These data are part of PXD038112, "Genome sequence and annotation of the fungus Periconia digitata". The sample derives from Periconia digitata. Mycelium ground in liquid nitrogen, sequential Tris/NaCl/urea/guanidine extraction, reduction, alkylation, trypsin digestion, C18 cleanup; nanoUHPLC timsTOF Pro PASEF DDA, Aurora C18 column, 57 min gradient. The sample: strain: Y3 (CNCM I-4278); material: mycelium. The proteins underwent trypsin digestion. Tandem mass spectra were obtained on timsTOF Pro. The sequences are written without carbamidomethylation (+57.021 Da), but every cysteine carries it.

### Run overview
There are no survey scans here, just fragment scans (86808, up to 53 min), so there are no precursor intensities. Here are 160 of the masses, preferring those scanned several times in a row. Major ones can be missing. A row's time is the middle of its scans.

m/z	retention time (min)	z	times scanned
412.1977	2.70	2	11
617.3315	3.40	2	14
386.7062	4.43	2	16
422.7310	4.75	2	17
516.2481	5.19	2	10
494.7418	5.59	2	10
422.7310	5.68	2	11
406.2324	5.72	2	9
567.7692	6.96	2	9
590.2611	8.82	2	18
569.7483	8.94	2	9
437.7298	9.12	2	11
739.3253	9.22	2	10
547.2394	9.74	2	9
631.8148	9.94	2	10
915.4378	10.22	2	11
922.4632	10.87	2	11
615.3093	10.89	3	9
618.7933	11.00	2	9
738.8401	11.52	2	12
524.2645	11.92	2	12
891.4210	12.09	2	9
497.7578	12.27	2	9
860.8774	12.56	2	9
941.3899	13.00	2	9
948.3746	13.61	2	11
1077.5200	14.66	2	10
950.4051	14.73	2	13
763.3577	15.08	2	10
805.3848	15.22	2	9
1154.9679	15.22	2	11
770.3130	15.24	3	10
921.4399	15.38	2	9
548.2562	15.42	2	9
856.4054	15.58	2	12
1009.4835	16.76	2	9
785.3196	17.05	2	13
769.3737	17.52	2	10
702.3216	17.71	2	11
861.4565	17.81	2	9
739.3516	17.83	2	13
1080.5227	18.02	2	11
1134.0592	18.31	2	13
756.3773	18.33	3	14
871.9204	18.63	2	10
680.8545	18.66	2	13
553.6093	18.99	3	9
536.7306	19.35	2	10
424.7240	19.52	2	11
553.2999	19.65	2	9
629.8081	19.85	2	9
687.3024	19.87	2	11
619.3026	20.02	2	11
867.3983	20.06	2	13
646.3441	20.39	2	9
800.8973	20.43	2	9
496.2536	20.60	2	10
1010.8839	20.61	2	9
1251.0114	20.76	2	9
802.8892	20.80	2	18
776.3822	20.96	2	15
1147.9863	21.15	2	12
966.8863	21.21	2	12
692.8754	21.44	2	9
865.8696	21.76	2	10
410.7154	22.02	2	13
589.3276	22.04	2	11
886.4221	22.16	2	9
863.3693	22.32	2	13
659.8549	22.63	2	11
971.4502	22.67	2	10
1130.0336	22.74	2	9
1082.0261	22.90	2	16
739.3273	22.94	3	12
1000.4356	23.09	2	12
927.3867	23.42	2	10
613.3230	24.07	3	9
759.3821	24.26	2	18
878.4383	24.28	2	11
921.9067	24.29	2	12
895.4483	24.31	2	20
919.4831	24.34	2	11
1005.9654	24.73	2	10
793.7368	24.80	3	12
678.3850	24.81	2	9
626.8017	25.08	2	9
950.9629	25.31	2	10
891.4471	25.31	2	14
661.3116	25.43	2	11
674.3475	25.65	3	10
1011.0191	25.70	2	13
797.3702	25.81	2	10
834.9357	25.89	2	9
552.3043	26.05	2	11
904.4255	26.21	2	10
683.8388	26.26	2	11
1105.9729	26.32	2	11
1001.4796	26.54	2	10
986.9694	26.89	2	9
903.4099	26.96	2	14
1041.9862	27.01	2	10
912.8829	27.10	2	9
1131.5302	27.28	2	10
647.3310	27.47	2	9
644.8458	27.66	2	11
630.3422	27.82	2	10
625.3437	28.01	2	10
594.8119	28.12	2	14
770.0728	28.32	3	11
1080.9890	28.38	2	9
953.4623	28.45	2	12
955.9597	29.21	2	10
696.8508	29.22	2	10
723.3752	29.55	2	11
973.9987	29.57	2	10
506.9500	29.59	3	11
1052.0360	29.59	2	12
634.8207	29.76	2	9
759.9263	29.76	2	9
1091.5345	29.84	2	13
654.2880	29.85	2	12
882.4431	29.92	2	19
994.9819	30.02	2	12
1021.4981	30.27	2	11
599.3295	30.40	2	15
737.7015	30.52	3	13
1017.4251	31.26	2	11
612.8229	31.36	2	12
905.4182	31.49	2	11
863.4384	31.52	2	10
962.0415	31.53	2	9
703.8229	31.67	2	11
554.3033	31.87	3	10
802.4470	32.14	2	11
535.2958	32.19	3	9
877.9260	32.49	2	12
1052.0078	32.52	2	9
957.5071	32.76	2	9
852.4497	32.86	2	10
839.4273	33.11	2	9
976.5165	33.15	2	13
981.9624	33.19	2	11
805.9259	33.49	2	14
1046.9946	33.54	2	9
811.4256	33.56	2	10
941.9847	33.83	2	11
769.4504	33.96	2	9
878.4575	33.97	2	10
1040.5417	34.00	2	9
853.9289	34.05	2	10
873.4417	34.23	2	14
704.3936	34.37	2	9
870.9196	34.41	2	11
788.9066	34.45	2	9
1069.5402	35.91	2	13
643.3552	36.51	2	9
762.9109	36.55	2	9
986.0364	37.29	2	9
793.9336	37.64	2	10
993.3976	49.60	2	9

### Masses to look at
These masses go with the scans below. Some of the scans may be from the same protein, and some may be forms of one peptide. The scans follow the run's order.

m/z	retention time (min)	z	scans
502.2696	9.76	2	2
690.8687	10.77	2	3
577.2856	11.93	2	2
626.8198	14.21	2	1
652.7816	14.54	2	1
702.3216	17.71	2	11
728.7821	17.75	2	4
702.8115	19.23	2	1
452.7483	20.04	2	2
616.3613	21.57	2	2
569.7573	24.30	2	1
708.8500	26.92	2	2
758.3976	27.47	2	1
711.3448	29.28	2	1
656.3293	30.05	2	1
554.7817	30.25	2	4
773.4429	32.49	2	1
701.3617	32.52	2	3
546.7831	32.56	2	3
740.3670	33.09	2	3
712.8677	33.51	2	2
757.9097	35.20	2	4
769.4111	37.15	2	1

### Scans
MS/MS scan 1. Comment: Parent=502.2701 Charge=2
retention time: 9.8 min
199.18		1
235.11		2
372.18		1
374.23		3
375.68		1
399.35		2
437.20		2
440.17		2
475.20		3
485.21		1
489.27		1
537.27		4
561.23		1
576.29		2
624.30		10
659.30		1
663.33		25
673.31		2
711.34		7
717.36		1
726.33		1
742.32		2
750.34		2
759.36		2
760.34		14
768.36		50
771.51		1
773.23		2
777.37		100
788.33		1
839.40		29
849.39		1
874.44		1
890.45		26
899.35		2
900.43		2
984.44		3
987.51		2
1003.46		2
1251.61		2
Assignments:
374.23 → y3+ +VQK
489.27 → y4+ +D
576.29 → y5+ +S
663.33 → y6+ +S
777.37 → y7+ +N
890.45 → y8+ +I
759.36 → y7-H2O+
760.34 → y7-NH3+
199.18 → a2+
Matches:
#1 IINSSDVQK - 0.99
From: Large ribosomal subunit protein uL4 C-terminal domain-containing protein (PDIGIT_LOCUS6252, A0A9W4XLS6)

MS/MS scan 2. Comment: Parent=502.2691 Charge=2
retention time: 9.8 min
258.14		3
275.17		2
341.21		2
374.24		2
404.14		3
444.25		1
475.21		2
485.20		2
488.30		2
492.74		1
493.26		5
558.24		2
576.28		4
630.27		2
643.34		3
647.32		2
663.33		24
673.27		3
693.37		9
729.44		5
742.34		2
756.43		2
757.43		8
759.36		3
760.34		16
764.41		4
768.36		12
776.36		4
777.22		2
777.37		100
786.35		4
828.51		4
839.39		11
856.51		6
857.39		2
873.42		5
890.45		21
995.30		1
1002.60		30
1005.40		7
The same precursor as scan 1 and at about the same time. The peaks in common include scan 1's y3+, y6+, y7+ and y8+.
Assignments:
275.17 → y2+ +QK
374.24 → y3+ +V
663.33 → y6+ +SSD
777.37 → y7+ +N
890.45 → y8+ +I
341.21 → b3+ +IIN
258.14 → y2-NH3+
759.36 → y7-H2O+
760.34 → y7-NH3+
873.42 → y8-NH3+
404.14 → int. NSSD
Matches:
#1 IINSSDVQK - 0.99
From: Large ribosomal subunit protein uL4 C-terminal domain-containing protein (PDIGIT_LOCUS6252, A0A9W4XLS6)

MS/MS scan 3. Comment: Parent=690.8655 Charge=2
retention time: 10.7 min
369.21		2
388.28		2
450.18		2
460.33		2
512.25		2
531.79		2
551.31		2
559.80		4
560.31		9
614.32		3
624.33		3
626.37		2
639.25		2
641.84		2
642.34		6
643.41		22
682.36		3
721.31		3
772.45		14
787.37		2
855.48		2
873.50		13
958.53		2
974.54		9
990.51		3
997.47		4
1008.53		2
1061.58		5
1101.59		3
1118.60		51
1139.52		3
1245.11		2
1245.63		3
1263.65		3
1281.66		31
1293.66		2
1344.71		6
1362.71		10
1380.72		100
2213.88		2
Assignments:
643.41 → y6+
772.45 → y7+ +E
873.50 → y8+ +T
974.54 → y9+ +T
1061.58 → y10+ +S
1118.60 → y11+ +G
559.80 → y11++
1281.66 → y12+ +Y
855.48 → y8-H2O+
1263.65 → y12-H2O+
682.36 → precursor-NH3++
1380.72 → precursor+
369.21 → int. PSAL
Matches:
#1 VYGSTTEPSALKK - 0.99
From: Large ribosomal subunit protein uL4 C-terminal domain-containing protein (PDIGIT_LOCUS6252, A0A9W4XLS6)

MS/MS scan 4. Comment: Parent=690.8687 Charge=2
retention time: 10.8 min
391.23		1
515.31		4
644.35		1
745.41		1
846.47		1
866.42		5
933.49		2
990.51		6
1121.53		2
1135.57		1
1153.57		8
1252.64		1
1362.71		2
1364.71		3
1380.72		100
Assignments:
515.31 → y5+
644.35 → y6+ +E
745.41 → y7+ +T
846.47 → y8+ +T
933.49 → y9+ +S
990.51 → y10+ +G
1153.57 → y11+ +Y
1252.64 → y12+ +V
391.23 → b3+ +KVY
866.42 → b8+
1121.53 → b11+ +PSA
1135.57 → y11-H2O+
1380.72 → precursor+
Matches:
#1 KVYGSTTEPSALK - 0.99
From: Large ribosomal subunit protein uL4 C-terminal domain-containing protein (PDIGIT_LOCUS6252, A0A9W4XLS6)

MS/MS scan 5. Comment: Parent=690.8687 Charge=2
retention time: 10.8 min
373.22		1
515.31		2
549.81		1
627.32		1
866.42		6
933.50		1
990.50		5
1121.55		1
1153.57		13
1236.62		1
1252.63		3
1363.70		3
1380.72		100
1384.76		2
Same precursor as scan 4 and at about the same time. Shared peaks include that scan's b8+, b11+, y5+, y9+, y10+, y11+ and y12+.
Assignments:
515.31 → y5+
933.50 → y9+
990.50 → y10+ +G
1153.57 → y11+ +Y
1252.63 → y12+ +V
866.42 → b8+
1121.55 → b11+ +PSA
627.32 → y6-NH3+
373.22 → b3-H2O+
1380.72 → precursor+
Matches:
#1 KVYGSTTEPSALK - 0.99
From: Large ribosomal subunit protein uL4 C-terminal domain-containing protein (PDIGIT_LOCUS6252, A0A9W4XLS6)

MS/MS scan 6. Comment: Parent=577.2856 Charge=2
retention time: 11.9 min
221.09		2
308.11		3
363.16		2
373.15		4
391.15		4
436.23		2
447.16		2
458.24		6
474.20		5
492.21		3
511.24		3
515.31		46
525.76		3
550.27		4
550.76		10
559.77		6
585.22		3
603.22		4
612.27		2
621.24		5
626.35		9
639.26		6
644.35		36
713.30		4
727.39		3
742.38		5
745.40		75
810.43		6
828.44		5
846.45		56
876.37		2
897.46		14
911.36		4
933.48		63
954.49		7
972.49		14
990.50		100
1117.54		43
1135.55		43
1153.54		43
Compared with scan 4, the neutral mass is about 227.17 Da lighter. The peaks in common include that scan's y5+, y6+, y7+, y8+, y9+ and y10+. Shifted by that mass: that scan's b8+ to 639.26 (b6+ here).
Assignments:
515.31 → y5+
644.35 → y6+ +E
745.40 → y7+ +T
846.45 → y8+ +T
933.48 → y9+ +S
990.50 → y10+ +G
221.09 → b2+ +YG
639.26 → b6+
626.35 → y6-H2O+
727.39 → y7-H2O+
828.44 → y8-H2O+
458.24 → y9-H2O++
972.49 → y10-H2O+
492.21 → b5-H2O+
621.24 → b6-H2O+
876.37 → b9-H2O+
Matches:
#1 YGSTTEPSALK - 0.99
From: Large ribosomal subunit protein uL4 C-terminal domain-containing protein (PDIGIT_LOCUS6252, A0A9W4XLS6)

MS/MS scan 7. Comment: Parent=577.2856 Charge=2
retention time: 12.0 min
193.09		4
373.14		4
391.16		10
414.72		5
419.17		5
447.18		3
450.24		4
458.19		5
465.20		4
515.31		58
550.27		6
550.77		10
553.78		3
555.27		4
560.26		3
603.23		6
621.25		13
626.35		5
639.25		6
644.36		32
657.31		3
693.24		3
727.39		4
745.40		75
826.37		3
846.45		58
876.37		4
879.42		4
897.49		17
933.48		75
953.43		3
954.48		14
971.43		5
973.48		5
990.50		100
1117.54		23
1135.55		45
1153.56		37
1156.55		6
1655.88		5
The same precursor as scan 6 and at about the same time. Recurring here: scan 6's y5+, y6+, y7+, y8+, y9+ and y10+.
Assignments:
515.31 → y5+
644.36 → y6+ +E
745.40 → y7+ +T
846.45 → y8+ +T
933.48 → y9+ +S
990.50 → y10+ +G
626.35 → y6-H2O+
727.39 → y7-H2O+
414.72 → y8-H2O++
391.16 → b4-H2O+
621.25 → b6-H2O+
876.37 → b9-H2O+
193.09 → a2+
1153.56 → precursor+
419.17 → int. STTE
Matches:
#1 YGSTTEPSALK - 0.99
From: Large ribosomal subunit protein uL4 C-terminal domain-containing protein (PDIGIT_LOCUS6252, A0A9W4XLS6)

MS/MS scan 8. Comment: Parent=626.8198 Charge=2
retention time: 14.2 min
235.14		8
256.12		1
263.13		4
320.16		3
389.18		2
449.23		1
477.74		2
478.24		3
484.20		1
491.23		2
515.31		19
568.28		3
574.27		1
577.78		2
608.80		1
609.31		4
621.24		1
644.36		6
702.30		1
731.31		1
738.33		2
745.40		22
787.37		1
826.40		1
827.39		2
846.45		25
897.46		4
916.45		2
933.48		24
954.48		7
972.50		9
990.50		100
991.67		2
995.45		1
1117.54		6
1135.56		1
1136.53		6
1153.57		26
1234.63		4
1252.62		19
Relative to scan 6, the neutral mass is about 99.07 Da heavier. Recurring here: that scan's y5+, y6+, y7+, y8+, y9+ and y10+. Moved by the same mass: scan 6's b2+ to 320.16 (b3+ here), b6+ to 738.33 (b7+ here).
Assignments:
515.31 → y5+
644.36 → y6+ +E
745.40 → y7+ +T
846.45 → y8+ +T
933.48 → y9+ +S
990.50 → y10+ +G
1153.57 → y11+ +Y
263.13 → b2+ +VY
320.16 → b3+ +G
738.33 → b7+
916.45 → y9-NH3+
972.50 → y10-H2O+
1135.56 → y11-H2O+
1136.53 → y11-NH3+
568.28 → y11-H2O++
389.18 → b4-H2O+
235.14 → a2+
Matches:
#1 VYGSTTEPSALK - 0.99
From: Large ribosomal subunit protein uL4 C-terminal domain-containing protein (PDIGIT_LOCUS6252, A0A9W4XLS6)

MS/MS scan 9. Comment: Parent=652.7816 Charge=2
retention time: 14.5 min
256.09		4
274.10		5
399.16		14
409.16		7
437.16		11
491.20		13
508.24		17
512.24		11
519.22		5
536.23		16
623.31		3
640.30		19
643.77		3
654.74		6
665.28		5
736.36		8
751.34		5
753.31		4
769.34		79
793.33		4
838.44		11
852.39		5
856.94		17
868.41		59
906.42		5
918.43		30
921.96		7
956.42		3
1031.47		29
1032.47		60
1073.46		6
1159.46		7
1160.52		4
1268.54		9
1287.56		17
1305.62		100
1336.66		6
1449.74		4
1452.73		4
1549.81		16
Assignments:
399.16 → y3+ +HEN
512.24 → y4+ +I
640.30 → y5+ +Q
769.34 → y6+ +E
868.41 → y7+ +V
1031.47 → y8+ +Y
1160.52 → y9+ +E
274.10 → b3+ +GSE
437.16 → b4+ +Y
536.23 → b5+ +V
665.28 → b6+ +E
793.33 → b7+ +Q
906.42 → b8+ +I
751.34 → y6-H2O+
256.09 → b3-H2O+
508.24 → a5+
Matches:
#1 GSEYVEQIHEN - 0.99
From: Large ribosomal subunit protein uL4 C-terminal domain-containing protein (PDIGIT_LOCUS6252, A0A9W4XLS6)

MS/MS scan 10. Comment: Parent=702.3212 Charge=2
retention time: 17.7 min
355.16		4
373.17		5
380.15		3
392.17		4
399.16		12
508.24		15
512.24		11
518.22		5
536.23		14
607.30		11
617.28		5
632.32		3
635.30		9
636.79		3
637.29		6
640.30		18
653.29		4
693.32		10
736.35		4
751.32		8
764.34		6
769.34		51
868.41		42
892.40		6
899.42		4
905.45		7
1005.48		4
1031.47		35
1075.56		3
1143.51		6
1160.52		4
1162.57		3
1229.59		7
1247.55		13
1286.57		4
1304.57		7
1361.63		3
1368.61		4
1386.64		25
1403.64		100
Relative to scan 9, the neutral mass is about 99.08 Da heavier. Recurring here: scan 9's y3+, y4+, y5+, y6+, y7+, y8+ and y9+. Shifted by that mass: that scan's b4+ to 536.23 (b5+ here), b5+ to 635.30 (b6+ here), b6+ to 764.34 (b7+ here), b7+ to 892.40 (b8+ here), b8+ to 1005.48 (b9+ here).
Assignments:
399.16 → y3+ +HEN
512.24 → y4+ +I
640.30 → y5+ +Q
769.34 → y6+ +E
868.41 → y7+ +V
1031.47 → y8+ +Y
1160.52 → y9+ +E
1247.55 → y10+ +S
1304.57 → y11+ +G
373.17 → b4+
536.23 → b5+ +Y
635.30 → b6+ +V
764.34 → b7+ +E
892.40 → b8+ +Q
1005.48 → b9+ +I
355.16 → b4-H2O+
518.22 → b5-H2O+
617.28 → b6-H2O+
508.24 → a5+
607.30 → a6+
1403.64 → precursor+
Matches:
#1 VGSEYVEQIHEN - 0.99
From: Large ribosomal subunit protein uL4 C-terminal domain-containing protein (PDIGIT_LOCUS6252, A0A9W4XLS6)

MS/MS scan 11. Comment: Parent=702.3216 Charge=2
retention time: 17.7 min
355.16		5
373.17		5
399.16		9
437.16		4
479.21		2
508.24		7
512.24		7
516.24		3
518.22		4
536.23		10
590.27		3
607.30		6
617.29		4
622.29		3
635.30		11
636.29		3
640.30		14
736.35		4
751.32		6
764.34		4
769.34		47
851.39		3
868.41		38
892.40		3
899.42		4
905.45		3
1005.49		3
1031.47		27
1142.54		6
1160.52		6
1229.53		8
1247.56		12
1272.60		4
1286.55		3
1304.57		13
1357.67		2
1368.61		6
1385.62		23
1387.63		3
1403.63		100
Same precursor as scan 10 and at about the same time. Recurring here: scan 10's y4+, y5+, y6+, y7+, y8+, y9+, y10+ and y11+.
Assignments:
399.16 → y3+ +HEN
512.24 → y4+ +I
640.30 → y5+ +Q
769.34 → y6+ +E
868.41 → y7+ +V
1031.47 → y8+ +Y
516.24 → y8++
1160.52 → y9+ +E
1247.56 → y10+ +S
1304.57 → y11+ +G
373.17 → b4+
536.23 → b5+ +Y
635.30 → b6+ +V
764.34 → b7+ +E
892.40 → b8+ +Q
1005.49 → b9+ +I
1142.54 → b10+ +H
636.29 → b11++ +E
622.29 → y5-H2O+
751.32 → y6-H2O+
851.39 → y7-NH3+
1229.53 → y10-H2O+
1286.55 → y11-H2O+
355.16 → b4-H2O+
518.22 → b5-H2O+
617.29 → b6-H2O+
508.24 → a5+
607.30 → a6+
736.35 → a7+
1403.63 → precursor+
437.16 → int. GSEY
Matches:
#1 VGSEYVEQIHEN - 0.99
From: Large ribosomal subunit protein uL4 C-terminal domain-containing protein (PDIGIT_LOCUS6252, A0A9W4XLS6)

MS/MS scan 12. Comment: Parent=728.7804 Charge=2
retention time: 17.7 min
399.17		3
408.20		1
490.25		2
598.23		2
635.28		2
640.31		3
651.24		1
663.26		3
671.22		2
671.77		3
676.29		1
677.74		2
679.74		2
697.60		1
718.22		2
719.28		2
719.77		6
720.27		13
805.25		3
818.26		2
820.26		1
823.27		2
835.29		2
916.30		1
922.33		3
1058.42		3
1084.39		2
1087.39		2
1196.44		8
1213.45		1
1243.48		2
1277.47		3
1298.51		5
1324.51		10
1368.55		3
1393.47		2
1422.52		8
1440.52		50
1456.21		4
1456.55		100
Compared with scan 11, the neutral mass is about 52.92 Da heavier. The peaks in common include that scan's y3+ and y5+. Shifted by that mass: scan 11's b9+ to 1058.42, y8+ to 1084.39, y9+ to 1213.45.
Assignments:
399.17 → y3+ +HEN
640.31 → y5+ +QI
1084.39 → y8+ +YVE[+52.9115]
1213.45 → y9+ +E
1058.42 → b9+
598.23 → b10++ +H
1324.51 → b11+ +E
805.25 → y6-NH3+
719.77 → precursor-H2O++
720.27 → precursor-NH3++
Matches:
#1 VGSEYVEQIHEN + an iron(III) ion in place of three protons (+52.911 Da) (site open) - 0.70
From: Large ribosomal subunit protein uL4 C-terminal domain-containing protein (PDIGIT_LOCUS6252, A0A9W4XLS6), if the peptide is right

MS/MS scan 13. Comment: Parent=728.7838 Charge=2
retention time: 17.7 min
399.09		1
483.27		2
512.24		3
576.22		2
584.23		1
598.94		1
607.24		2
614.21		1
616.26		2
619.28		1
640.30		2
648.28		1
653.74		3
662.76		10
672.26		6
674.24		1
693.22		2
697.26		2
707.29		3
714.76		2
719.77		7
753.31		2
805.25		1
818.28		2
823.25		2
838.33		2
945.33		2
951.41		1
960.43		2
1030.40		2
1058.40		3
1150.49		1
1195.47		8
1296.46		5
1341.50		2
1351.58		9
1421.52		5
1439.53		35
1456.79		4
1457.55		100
Assignments:
512.24 → y4+
640.30 → y5+ +Q
945.33 → b8+
1058.40 → b9+ +I
1195.47 → b10+ +H
662.76 → b11++ +E
805.25 → y6-NH3+
653.74 → b11-H2O++
1030.40 → a9+
719.77 → precursor-H2O++
Matches:
#1 VGSEYVEQIHEN and an iron(III) ion in place of three protons (+52.911 Da), position not fixed by the fragments - 0.40
From: Large ribosomal subunit protein uL4 C-terminal domain-containing protein (PDIGIT_LOCUS6252, A0A9W4XLS6), if the peptide is right

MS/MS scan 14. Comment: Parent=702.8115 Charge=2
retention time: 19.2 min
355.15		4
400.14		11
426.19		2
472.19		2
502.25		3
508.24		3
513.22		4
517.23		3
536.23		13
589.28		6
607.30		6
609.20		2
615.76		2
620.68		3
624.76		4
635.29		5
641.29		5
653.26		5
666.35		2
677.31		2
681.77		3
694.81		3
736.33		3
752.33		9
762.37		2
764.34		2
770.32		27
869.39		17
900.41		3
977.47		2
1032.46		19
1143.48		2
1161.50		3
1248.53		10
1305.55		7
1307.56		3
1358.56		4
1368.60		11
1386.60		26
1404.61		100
Against scan 11, the neutral mass is about 0.98 Da heavier. Shared peaks include scan 11's b5+, b6+ and b7+. Shifted by that mass: scan 11's y3+ to 400.14, y4+ to 513.22, y5+ to 641.29, y6+ to 770.32, y7+ to 869.39.
Assignments:
400.14 → y3+ +HEN[+0.9840]
513.22 → y4+ +I
641.29 → y5+ +Q
770.32 → y6+ +E
869.39 → y7+ +V
1032.46 → y8+ +Y
1161.50 → y9+ +E
1248.53 → y10+ +S
624.76 → y10++
1305.55 → y11+ +G
536.23 → b5+
635.29 → b6+ +V
764.34 → b7+ +E
752.33 → y6-H2O+
426.19 → y7-H2O++
1143.48 → y9-H2O+
615.76 → y10-H2O++
355.15 → b4-H2O+
607.30 → a6+
1404.61 → precursor+
Matches:
#1 VGSEYVEQIHEN[+0.9840] - 0.99
From: Large ribosomal subunit protein uL4 C-terminal domain-containing protein (PDIGIT_LOCUS6252, A0A9W4XLS6)

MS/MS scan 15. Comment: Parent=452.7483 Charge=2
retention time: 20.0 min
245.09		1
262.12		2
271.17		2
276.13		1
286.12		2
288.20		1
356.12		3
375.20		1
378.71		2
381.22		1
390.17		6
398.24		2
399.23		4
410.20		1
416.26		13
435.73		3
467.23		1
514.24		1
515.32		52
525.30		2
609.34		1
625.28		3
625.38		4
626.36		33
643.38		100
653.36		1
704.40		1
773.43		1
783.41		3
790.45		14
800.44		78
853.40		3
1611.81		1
Assignments:
288.20 → y2+ +LR
416.26 → y3+ +Q
515.32 → y4+ +V
643.38 → y5+ +Q
790.45 → y6+ +F
262.12 → b2+ +NF
390.17 → b3+ +Q
271.17 → y2-NH3+
398.24 → y3-H2O+
399.23 → y3-NH3+
626.36 → y5-NH3+
773.43 → y6-NH3+
245.09 → b2-NH3+
276.13 → int. FQ
Matches:
#1 NFQVQLR - 0.99
From: Large ribosomal subunit protein uL4 C-terminal domain-containing protein (PDIGIT_LOCUS6252, A0A9W4XLS6)

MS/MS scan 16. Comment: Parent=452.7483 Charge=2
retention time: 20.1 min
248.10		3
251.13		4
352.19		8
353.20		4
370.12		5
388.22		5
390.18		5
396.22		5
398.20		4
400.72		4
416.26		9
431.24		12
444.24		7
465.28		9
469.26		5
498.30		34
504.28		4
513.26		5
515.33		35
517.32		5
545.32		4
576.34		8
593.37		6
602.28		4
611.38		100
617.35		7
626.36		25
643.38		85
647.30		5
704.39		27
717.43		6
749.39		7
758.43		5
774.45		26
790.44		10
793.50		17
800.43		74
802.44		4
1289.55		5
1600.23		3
Same precursor as scan 15 and at about the same time. Recurring here: scan 15's b3+, y3+, y4+, y5+ and y6+.
Assignments:
416.26 → y3+ +QLR
515.33 → y4+ +V
643.38 → y5+ +Q
790.44 → y6+ +F
390.18 → b3+ +NFQ
498.30 → y4-NH3+
626.36 → y5-NH3+
444.24 → precursor-NH3++
Matches:
#1 NFQVQLR - 0.99
From: Large ribosomal subunit protein uL4 C-terminal domain-containing protein (PDIGIT_LOCUS6252, A0A9W4XLS6)

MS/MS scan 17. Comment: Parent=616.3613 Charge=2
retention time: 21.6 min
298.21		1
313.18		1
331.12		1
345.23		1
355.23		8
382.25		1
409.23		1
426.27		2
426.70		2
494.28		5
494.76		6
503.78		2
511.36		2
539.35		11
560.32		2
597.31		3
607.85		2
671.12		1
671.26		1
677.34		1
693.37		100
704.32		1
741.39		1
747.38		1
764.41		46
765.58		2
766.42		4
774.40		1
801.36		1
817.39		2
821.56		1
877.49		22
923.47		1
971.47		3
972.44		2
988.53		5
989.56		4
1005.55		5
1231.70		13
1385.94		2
Assignments:
693.37 → y7+
764.41 → y8+ +A
877.49 → y9+ +L
1005.55 → y10+ +Q
355.23 → b3+ +LLQ
539.35 → b5+ +LA
747.38 → y8-NH3+
988.53 → y10-NH3+
494.76 → y10-NH3++
511.36 → a5+
607.85 → precursor-NH3++
313.18 → int. QLA
426.27 → int. LQLA
Matches:
#1 LLQLAPGGHLGR - 0.90
From: Large ribosomal subunit protein uL4 C-terminal domain-containing protein (PDIGIT_LOCUS6252, A0A9W4XLS6)

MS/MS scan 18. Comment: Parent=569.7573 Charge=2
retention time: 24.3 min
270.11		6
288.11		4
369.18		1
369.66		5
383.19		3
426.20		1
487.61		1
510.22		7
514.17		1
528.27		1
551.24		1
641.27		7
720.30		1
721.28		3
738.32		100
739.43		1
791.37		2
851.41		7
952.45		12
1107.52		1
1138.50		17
Assignments:
510.22 → y4+
641.27 → y5+ +M
738.32 → y6+ +P
369.66 → y6++
851.41 → y7+ +L
426.20 → y7++
952.45 → y8+ +T
288.11 → b3+ +DAT
720.30 → y6-H2O+
721.28 → y6-NH3+
270.11 → b3-H2O+
383.19 → b4-H2O+
Matches:
#1 DATLPMYGDR - 0.99
From: Mitochondrial integral membrane protein (PDIGIT_LOCUS1789, A0A9W4U5G9)

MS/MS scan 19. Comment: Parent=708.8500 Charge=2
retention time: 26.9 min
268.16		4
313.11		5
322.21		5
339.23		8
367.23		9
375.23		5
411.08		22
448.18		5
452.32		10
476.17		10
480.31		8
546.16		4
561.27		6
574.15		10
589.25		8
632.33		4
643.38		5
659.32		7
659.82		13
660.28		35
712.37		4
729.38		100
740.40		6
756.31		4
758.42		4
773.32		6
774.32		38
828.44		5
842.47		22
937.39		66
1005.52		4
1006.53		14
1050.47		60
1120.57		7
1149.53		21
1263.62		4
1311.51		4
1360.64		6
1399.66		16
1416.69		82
Assignments:
660.28 → y6+
774.32 → y7+ +N
937.39 → y8+ +Y
1050.47 → y9+ +I
1149.53 → y10+ +V
268.16 → b3+ +GPL
367.23 → b4+ +V
480.31 → b5+ +I
643.38 → b6+ +Y
756.31 → y7-H2O+
740.40 → b7-NH3+
1416.69 → precursor+
Matches:
#1 GPLVIYNPDEDGK - 0.90
From: Large ribosomal subunit protein uL4 C-terminal domain-containing protein (PDIGIT_LOCUS6252, A0A9W4XLS6)

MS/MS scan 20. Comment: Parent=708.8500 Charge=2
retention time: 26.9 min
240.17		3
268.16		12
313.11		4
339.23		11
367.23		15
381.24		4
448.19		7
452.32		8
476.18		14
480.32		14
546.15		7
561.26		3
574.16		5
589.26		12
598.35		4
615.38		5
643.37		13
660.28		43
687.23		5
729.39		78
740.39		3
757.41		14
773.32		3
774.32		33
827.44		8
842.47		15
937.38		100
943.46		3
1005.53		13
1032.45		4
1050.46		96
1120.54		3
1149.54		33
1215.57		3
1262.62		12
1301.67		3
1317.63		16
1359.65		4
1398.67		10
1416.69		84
The same precursor as scan 19 and at about the same time. Shared peaks include that scan's b4+, b5+, b6+, y6+, y7+, y8+, y9+ and y10+.
Assignments:
660.28 → y6+
774.32 → y7+ +N
937.38 → y8+ +Y
1050.46 → y9+ +I
1149.54 → y10+ +V
1262.62 → y11+ +L
1359.65 → y12+ +P
268.16 → b3+ +GPL
367.23 → b4+ +V
480.32 → b5+ +I
643.37 → b6+ +Y
757.41 → b7+ +N
1032.45 → y9-H2O+
740.39 → b7-NH3+
240.17 → a3+
339.23 → a4+
615.38 → a6+
1416.69 → precursor+
Matches:
#1 GPLVIYNPDEDGK - 0.99
From: Large ribosomal subunit protein uL4 C-terminal domain-containing protein (PDIGIT_LOCUS6252, A0A9W4XLS6)

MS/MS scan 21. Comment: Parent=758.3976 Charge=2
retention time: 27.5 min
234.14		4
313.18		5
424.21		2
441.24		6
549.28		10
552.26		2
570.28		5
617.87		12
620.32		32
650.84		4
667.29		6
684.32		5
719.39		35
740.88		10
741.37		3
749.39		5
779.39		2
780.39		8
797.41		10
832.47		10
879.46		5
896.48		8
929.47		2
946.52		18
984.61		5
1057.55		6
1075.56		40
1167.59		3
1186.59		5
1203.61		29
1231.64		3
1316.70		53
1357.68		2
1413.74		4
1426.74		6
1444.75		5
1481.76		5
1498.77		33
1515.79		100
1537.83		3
Assignments:
549.28 → y5+
620.32 → y6+ +A
719.39 → y7+ +V
832.47 → y8+ +L
946.52 → y9+ +N
1075.56 → y10+ +E
1203.61 → y11+ +Q
1316.70 → y12+ +L
1444.75 → y13+ +Q
313.18 → b3+ +AQL
441.24 → b4+ +Q
570.28 → b5+ +E
684.32 → b6+ +N
797.41 → b7+ +L
896.48 → b8+ +V
1057.55 → y10-H2O+
1186.59 → y11-NH3+
1426.74 → y13-H2O+
424.21 → b4-NH3+
667.29 → b6-NH3+
779.39 → b7-H2O+
780.39 → b7-NH3+
879.46 → b8-NH3+
749.39 → precursor-H2O++
1515.79 → precursor+
Matches:
#1 AQLQENLVADSLSK - 0.99
From: Mitochondrial integral membrane protein (PDIGIT_LOCUS1789, A0A9W4U5G9)

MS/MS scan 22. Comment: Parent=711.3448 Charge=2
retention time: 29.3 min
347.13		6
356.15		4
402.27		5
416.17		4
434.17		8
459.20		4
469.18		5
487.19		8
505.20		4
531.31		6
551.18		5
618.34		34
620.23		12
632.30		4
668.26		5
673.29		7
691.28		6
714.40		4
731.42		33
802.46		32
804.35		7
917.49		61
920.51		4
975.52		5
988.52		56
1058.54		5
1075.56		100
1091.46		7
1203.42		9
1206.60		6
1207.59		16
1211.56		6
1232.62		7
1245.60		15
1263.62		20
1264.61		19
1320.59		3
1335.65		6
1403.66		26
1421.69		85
Assignments:
402.27 → y4+
531.31 → y5+ +E
618.34 → y6+ +S
731.42 → y7+ +L
802.46 → y8+ +A
917.49 → y9+ +D
988.52 → y10+ +A
1075.56 → y11+ +S
1206.60 → y12+ +M
1263.62 → y13+ +G
632.30 → y13++
347.13 → b4+
434.17 → b5+ +S
505.20 → b6+ +A
620.23 → b7+ +D
691.28 → b8+ +A
804.35 → b9+ +L
1091.46 → b12+ +SEA
714.40 → y7-NH3+
1058.54 → y11-NH3+
1245.60 → y13-H2O+
487.19 → b6-H2O+
1421.69 → precursor+
Matches:
#1 SAGMSADALSEALAK - 0.99
From: Mitochondrial integral membrane protein (PDIGIT_LOCUS1789, A0A9W4U5G9)

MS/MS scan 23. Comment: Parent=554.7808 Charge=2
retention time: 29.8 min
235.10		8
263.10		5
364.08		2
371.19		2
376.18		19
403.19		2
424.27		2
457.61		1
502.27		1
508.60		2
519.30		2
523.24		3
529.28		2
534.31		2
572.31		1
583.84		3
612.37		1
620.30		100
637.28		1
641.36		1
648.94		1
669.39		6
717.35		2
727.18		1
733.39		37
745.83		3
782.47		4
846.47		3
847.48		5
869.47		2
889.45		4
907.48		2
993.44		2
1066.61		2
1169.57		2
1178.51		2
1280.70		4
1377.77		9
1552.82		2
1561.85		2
Assignments:
620.30 → y6+
733.39 → y7+ +L
846.47 → y8+ +L
376.18 → b3+ +DFL
669.39 → y7-CH4SO+
782.47 → y8-CH4SO+
235.10 → a2+
Matches:
#1 DFLLPSAAM[+15.9949]K - 0.80
From: Large ribosomal subunit protein uL4 C-terminal domain-containing protein (PDIGIT_LOCUS6252, A0A9W4XLS6), if the peptide is right

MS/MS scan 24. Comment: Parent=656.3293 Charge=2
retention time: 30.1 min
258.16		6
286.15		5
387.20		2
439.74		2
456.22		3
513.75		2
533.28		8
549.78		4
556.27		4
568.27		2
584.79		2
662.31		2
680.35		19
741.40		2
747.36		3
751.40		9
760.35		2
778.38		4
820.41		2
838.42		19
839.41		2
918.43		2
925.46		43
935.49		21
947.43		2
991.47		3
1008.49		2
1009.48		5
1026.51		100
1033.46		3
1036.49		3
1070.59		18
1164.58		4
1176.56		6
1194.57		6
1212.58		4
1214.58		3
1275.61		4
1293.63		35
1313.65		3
Assignments:
680.35 → y6+
751.40 → y7+ +A
838.42 → y8+ +S
925.46 → y9+ +S
1026.51 → y10+ +T
513.75 → y10++
1212.58 → y11+ +W
286.15 → b2+ +VW
387.20 → b3+ +T
820.41 → y8-H2O+
1008.49 → y10-H2O+
1009.48 → y10-NH3+
1194.57 → y11-H2O+
456.22 → b4-H2O+
258.16 → a2+
Matches:
#1 VWTSSAFSALDK - 0.99
From: Large ribosomal subunit protein uL4 C-terminal domain-containing protein (PDIGIT_LOCUS6252, A0A9W4XLS6)

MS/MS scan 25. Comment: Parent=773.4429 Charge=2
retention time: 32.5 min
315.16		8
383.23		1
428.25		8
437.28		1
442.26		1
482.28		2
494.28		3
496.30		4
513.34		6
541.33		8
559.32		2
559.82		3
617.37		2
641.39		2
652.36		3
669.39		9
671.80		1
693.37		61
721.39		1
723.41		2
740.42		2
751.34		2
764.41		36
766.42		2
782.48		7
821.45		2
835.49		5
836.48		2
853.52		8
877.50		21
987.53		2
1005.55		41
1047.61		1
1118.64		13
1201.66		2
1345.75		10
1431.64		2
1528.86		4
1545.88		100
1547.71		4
Relative to scan 17, this peptide measures about 314.16 Da heavier. Shared peaks include that scan's y7+, y8+, y9+ and y10+. Shifted by that mass: scan 17's b3+ to 669.39 (b6+ here), b5+ to 853.52 (b8+ here).
Assignments:
482.28 → y4+
693.37 → y7+ +PGG
764.41 → y8+ +A
877.50 → y9+ +L
1005.55 → y10+ +Q
1118.64 → y11+ +L
559.82 → y11++
1345.75 → y13+ +NL
315.16 → b3+ +SLN
428.25 → b4+ +L
541.33 → b5+ +L
669.39 → b6+ +Q
782.48 → b7+ +L
853.52 → b8+ +A
1201.66 → b12+
652.36 → b6-NH3+
835.49 → b8-H2O+
836.48 → b8-NH3+
513.34 → a5+
1545.88 → precursor+
Matches:
#1 SLNLLQLAPGGHLGR - 0.99
From: Large ribosomal subunit protein uL4 C-terminal domain-containing protein (PDIGIT_LOCUS6252, A0A9W4XLS6)

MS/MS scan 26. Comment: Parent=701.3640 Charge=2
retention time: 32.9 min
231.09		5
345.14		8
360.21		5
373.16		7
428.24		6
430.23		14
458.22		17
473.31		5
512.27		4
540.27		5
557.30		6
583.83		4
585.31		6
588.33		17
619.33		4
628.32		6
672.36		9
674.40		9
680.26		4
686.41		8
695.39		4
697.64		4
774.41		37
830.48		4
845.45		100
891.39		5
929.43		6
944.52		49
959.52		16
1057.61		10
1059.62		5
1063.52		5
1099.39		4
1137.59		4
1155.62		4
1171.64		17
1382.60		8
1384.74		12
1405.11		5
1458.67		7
Assignments:
473.31 → y4+
588.33 → y5+ +D
774.41 → y6+ +W
845.45 → y7+ +A
944.52 → y8+ +V
1057.61 → y9+ +L
1171.64 → y10+ +N
345.14 → b3+ +TEN
458.22 → b4+ +L
557.30 → b5+ +V
628.32 → b6+ +A
929.43 → b8+ +WD
540.27 → b5-NH3+
430.23 → a4+
Matches:
#1 TENLVAWDIVNK - 0.99
From: Mitochondrial integral membrane protein (PDIGIT_LOCUS1789, A0A9W4U5G9)

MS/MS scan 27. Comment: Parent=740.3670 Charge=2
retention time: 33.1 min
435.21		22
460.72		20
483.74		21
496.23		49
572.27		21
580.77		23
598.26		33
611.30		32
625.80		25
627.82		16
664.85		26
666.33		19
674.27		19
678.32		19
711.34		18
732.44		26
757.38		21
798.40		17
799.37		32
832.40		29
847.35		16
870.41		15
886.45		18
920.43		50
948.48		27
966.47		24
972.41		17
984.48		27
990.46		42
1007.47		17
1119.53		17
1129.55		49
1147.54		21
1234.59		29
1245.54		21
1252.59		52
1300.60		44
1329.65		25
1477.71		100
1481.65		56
Assignments:
496.23 → y4+
870.41 → y8+
1252.59 → y12+
798.40 → b8+
984.48 → b10+ +SV
1147.54 → b11+ +Y
1234.59 → b12+ +S
966.47 → b10-H2O+
1129.55 → b11-H2O+
1329.65 → b13-H2O+
Matches:
#1 NLPGVETSSVYSLN - 0.85
From: Large ribosomal subunit protein uL4 C-terminal domain-containing protein (PDIGIT_LOCUS6252, A0A9W4XLS6)

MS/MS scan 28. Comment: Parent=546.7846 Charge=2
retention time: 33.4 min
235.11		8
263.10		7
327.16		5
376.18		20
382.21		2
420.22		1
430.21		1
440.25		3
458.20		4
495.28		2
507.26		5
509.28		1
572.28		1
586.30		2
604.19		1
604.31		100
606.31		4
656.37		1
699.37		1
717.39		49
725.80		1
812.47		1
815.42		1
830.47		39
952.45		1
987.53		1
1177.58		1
Assignments:
507.26 → y5+
604.31 → y6+ +P
717.39 → y7+ +L
830.47 → y8+ +L
263.10 → b2+ +DF
376.18 → b3+ +L
815.42 → b8+
586.30 → y6-H2O+
699.37 → y7-H2O+
812.47 → y8-H2O+
235.11 → a2+
458.20 → int. PSAAM
Matches:
#1 DFLLPSAAMK - 0.99
From: Large ribosomal subunit protein uL4 C-terminal domain-containing protein (PDIGIT_LOCUS6252, A0A9W4XLS6)

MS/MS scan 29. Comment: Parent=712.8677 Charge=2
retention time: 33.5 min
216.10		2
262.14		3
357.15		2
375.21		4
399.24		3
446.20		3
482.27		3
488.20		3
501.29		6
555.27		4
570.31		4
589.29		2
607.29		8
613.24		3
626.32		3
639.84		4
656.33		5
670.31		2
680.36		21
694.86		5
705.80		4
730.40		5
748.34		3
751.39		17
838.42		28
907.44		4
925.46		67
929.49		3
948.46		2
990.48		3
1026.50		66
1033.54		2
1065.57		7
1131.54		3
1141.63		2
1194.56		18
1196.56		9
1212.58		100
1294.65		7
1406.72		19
Against scan 24, this peptide measures about 113.08 Da heavier. Shared peaks include scan 24's y6+, y7+, y8+, y9+, y10+ and y11+. Moved by the same mass: that scan's b2+ to 399.24 (b3+ here).
Assignments:
262.14 → y2+ +DK
680.36 → y6+
751.39 → y7+ +A
838.42 → y8+ +S
925.46 → y9+ +S
1026.50 → y10+ +T
1212.58 → y11+ +W
656.33 → y12++ +V
399.24 → b3+ +IVW
907.44 → y9-H2O+
1194.56 → y11-H2O+
482.27 → b4-H2O+
Matches:
#1 IVWTSSAFSALDK - 0.99
From: Large ribosomal subunit protein uL4 C-terminal domain-containing protein (PDIGIT_LOCUS6252, A0A9W4XLS6)

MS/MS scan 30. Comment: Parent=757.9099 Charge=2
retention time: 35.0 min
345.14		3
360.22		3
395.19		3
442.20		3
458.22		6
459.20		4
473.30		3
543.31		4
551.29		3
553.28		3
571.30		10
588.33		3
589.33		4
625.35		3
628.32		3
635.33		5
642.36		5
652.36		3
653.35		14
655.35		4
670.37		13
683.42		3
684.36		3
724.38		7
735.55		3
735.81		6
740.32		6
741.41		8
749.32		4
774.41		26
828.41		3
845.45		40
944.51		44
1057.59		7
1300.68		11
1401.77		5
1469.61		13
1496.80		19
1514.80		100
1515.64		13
Relative to scan 26, this peptide measures about 113.09 Da heavier. The peaks in common include that scan's y4+, y5+, y6+, y7+, y8+ and y9+. Shifted by that mass: scan 26's b3+ to 458.22 (b4+ here), b4+ to 571.30 (b5+ here), b6+ to 741.41 (b7+ here).
Assignments:
360.22 → y3+ +VNK
473.30 → y4+ +I
588.33 → y5+ +D
774.41 → y6+ +W
845.45 → y7+ +A
944.51 → y8+ +V
1057.59 → y9+ +L
1300.68 → y11+ +EN
458.22 → b4+
571.30 → b5+ +L
670.37 → b6+ +V
741.41 → b7+ +A
828.41 → y7-NH3+
652.36 → b6-H2O+
653.35 → b6-NH3+
724.38 → b7-NH3+
1514.80 → precursor+
345.14 → int. TEN
Matches:
#1 LTENLVAWDIVNK - 0.99
From: Mitochondrial integral membrane protein (PDIGIT_LOCUS1789, A0A9W4U5G9)

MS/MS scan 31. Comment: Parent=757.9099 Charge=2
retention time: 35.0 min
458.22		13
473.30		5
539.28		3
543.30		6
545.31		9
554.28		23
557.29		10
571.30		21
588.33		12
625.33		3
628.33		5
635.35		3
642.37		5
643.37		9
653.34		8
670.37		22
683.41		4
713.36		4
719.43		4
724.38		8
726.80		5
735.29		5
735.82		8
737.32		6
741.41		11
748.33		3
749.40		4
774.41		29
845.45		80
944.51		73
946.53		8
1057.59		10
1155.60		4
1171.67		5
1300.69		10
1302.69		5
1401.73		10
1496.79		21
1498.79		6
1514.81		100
Same precursor as scan 30 and at about the same time. Shared peaks include scan 30's b6+, b7+, y5+, y6+, y7+, y8+, y9+ and y11+.
Assignments:
588.33 → y5+
774.41 → y6+ +W
845.45 → y7+ +A
944.51 → y8+ +V
1057.59 → y9+ +L
1300.69 → y11+ +EN
1401.73 → y12+ +T
458.22 → b4+
571.30 → b5+ +L
670.37 → b6+ +V
741.41 → b7+ +A
1155.60 → b10+ +WDI
554.28 → b5-NH3+
653.34 → b6-NH3+
724.38 → b7-NH3+
749.40 → precursor-NH3++
1514.81 → precursor+
Matches:
#1 LTENLVAWDIVNK - 0.99
From: Mitochondrial integral membrane protein (PDIGIT_LOCUS1789, A0A9W4U5G9)

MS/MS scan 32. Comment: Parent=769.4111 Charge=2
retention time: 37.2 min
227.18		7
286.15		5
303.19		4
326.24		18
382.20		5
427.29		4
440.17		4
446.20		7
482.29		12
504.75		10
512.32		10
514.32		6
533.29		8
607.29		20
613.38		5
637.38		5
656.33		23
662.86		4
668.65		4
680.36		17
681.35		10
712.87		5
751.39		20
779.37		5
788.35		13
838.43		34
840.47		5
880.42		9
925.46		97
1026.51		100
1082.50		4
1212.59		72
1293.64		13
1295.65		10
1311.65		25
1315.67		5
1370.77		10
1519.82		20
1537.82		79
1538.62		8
Against scan 29, the neutral mass is about 113.09 Da heavier. Recurring here: that scan's y6+, y7+, y8+, y9+, y10+, y11+ and y12++. Moved by the same mass: that scan's b3+ to 512.32 (b4+ here).
Assignments:
533.29 → y5+
680.36 → y6+ +F
751.39 → y7+ +A
838.43 → y8+ +S
925.46 → y9+ +S
1026.51 → y10+ +T
1212.59 → y11+ +W
1311.65 → y12+ +V
656.33 → y12++
712.87 → y13++ +I
227.18 → b2+ +LI
326.24 → b3+ +V
512.32 → b4+ +W
613.38 → b5+ +T
504.75 → y10-H2O++
1293.64 → y12-H2O+
840.47 → b8-H2O+
1537.82 → precursor+
Matches:
#1 LIVWTSSAFSALDK - 0.99
From: Large ribosomal subunit protein uL4 C-terminal domain-containing protein (PDIGIT_LOCUS6252, A0A9W4XLS6)

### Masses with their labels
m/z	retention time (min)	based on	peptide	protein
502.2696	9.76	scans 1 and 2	IINSSDVQK	Large ribosomal subunit protein uL4 C-terminal domain-containing protein (A0A9W4XLS6)
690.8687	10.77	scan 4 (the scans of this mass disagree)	KVYGSTTEPSALK	Large ribosomal subunit protein uL4 C-terminal domain-containing protein (A0A9W4XLS6)
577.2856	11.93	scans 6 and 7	YGSTTEPSALK	Large ribosomal subunit protein uL4 C-terminal domain-containing protein (A0A9W4XLS6)
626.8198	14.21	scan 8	VYGSTTEPSALK	Large ribosomal subunit protein uL4 C-terminal domain-containing protein (A0A9W4XLS6)
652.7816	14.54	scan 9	GSEYVEQIHEN	Large ribosomal subunit protein uL4 C-terminal domain-containing protein (A0A9W4XLS6)
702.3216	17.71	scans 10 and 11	VGSEYVEQIHEN	Large ribosomal subunit protein uL4 C-terminal domain-containing protein (A0A9W4XLS6)
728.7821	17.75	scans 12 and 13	VGSEYVEQIHEN, carrying an iron(III) ion in place of three protons (+52.911 Da) at an undetermined site (uncertain)	Large ribosomal subunit protein uL4 C-terminal domain-containing protein (A0A9W4XLS6), if the peptide is right
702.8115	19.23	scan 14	VGSEYVEQIHEN[+0.9840]	Large ribosomal subunit protein uL4 C-terminal domain-containing protein (A0A9W4XLS6)
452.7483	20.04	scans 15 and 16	NFQVQLR	Large ribosomal subunit protein uL4 C-terminal domain-containing protein (A0A9W4XLS6)
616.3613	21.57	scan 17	LLQLAPGGHLGR	Large ribosomal subunit protein uL4 C-terminal domain-containing protein (A0A9W4XLS6)
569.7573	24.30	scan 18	DATLPMYGDR	Mitochondrial integral membrane protein (A0A9W4U5G9)
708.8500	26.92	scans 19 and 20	GPLVIYNPDEDGK	Large ribosomal subunit protein uL4 C-terminal domain-containing protein (A0A9W4XLS6)
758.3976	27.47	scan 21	AQLQENLVADSLSK	Mitochondrial integral membrane protein (A0A9W4U5G9)
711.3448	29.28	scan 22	SAGMSADALSEALAK	Mitochondrial integral membrane protein (A0A9W4U5G9)
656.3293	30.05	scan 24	VWTSSAFSALDK	Large ribosomal subunit protein uL4 C-terminal domain-containing protein (A0A9W4XLS6)
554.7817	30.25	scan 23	DFLLPSAAM[+15.9949]K (uncertain)	Large ribosomal subunit protein uL4 C-terminal domain-containing protein (A0A9W4XLS6), if the peptide is right
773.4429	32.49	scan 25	SLNLLQLAPGGHLGR	Large ribosomal subunit protein uL4 C-terminal domain-containing protein (A0A9W4XLS6)
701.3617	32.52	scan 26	TENLVAWDIVNK	Mitochondrial integral membrane protein (A0A9W4U5G9)
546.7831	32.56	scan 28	DFLLPSAAMK	Large ribosomal subunit protein uL4 C-terminal domain-containing protein (A0A9W4XLS6)
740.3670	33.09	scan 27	NLPGVETSSVYSLN	Large ribosomal subunit protein uL4 C-terminal domain-containing protein (A0A9W4XLS6)
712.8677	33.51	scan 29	IVWTSSAFSALDK	Large ribosomal subunit protein uL4 C-terminal domain-containing protein (A0A9W4XLS6)
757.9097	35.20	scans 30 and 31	LTENLVAWDIVNK	Mitochondrial integral membrane protein (A0A9W4U5G9)
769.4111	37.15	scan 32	LIVWTSSAFSALDK	Large ribosomal subunit protein uL4 C-terminal domain-containing protein (A0A9W4XLS6)

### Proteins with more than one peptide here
- Scans 1, 2, 3, 4, 5, 6, 7, 8, 9, 10, 11, 14, 15, 16, 17, 19, 20, 24, 25, 27, 28, 29 and 32: 16 peptides of Large ribosomal subunit protein uL4 C-terminal domain-containing protein (PDIGIT_LOCUS6252, A0A9W4XLS6). These scans cover residues 207-219, 227-289, 296-304, 328-334 and 360-371 of its 371 residues. Scans 12, 13 and 23 may belong here too.
- Scans 18, 21, 22, 26, 30 and 31: 5 peptides of Mitochondrial integral membrane protein (PDIGIT_LOCUS1789, A0A9W4U5G9). These scans cover residues 255-264, 341-355, 453-466 and 507-519 of its 555 residues.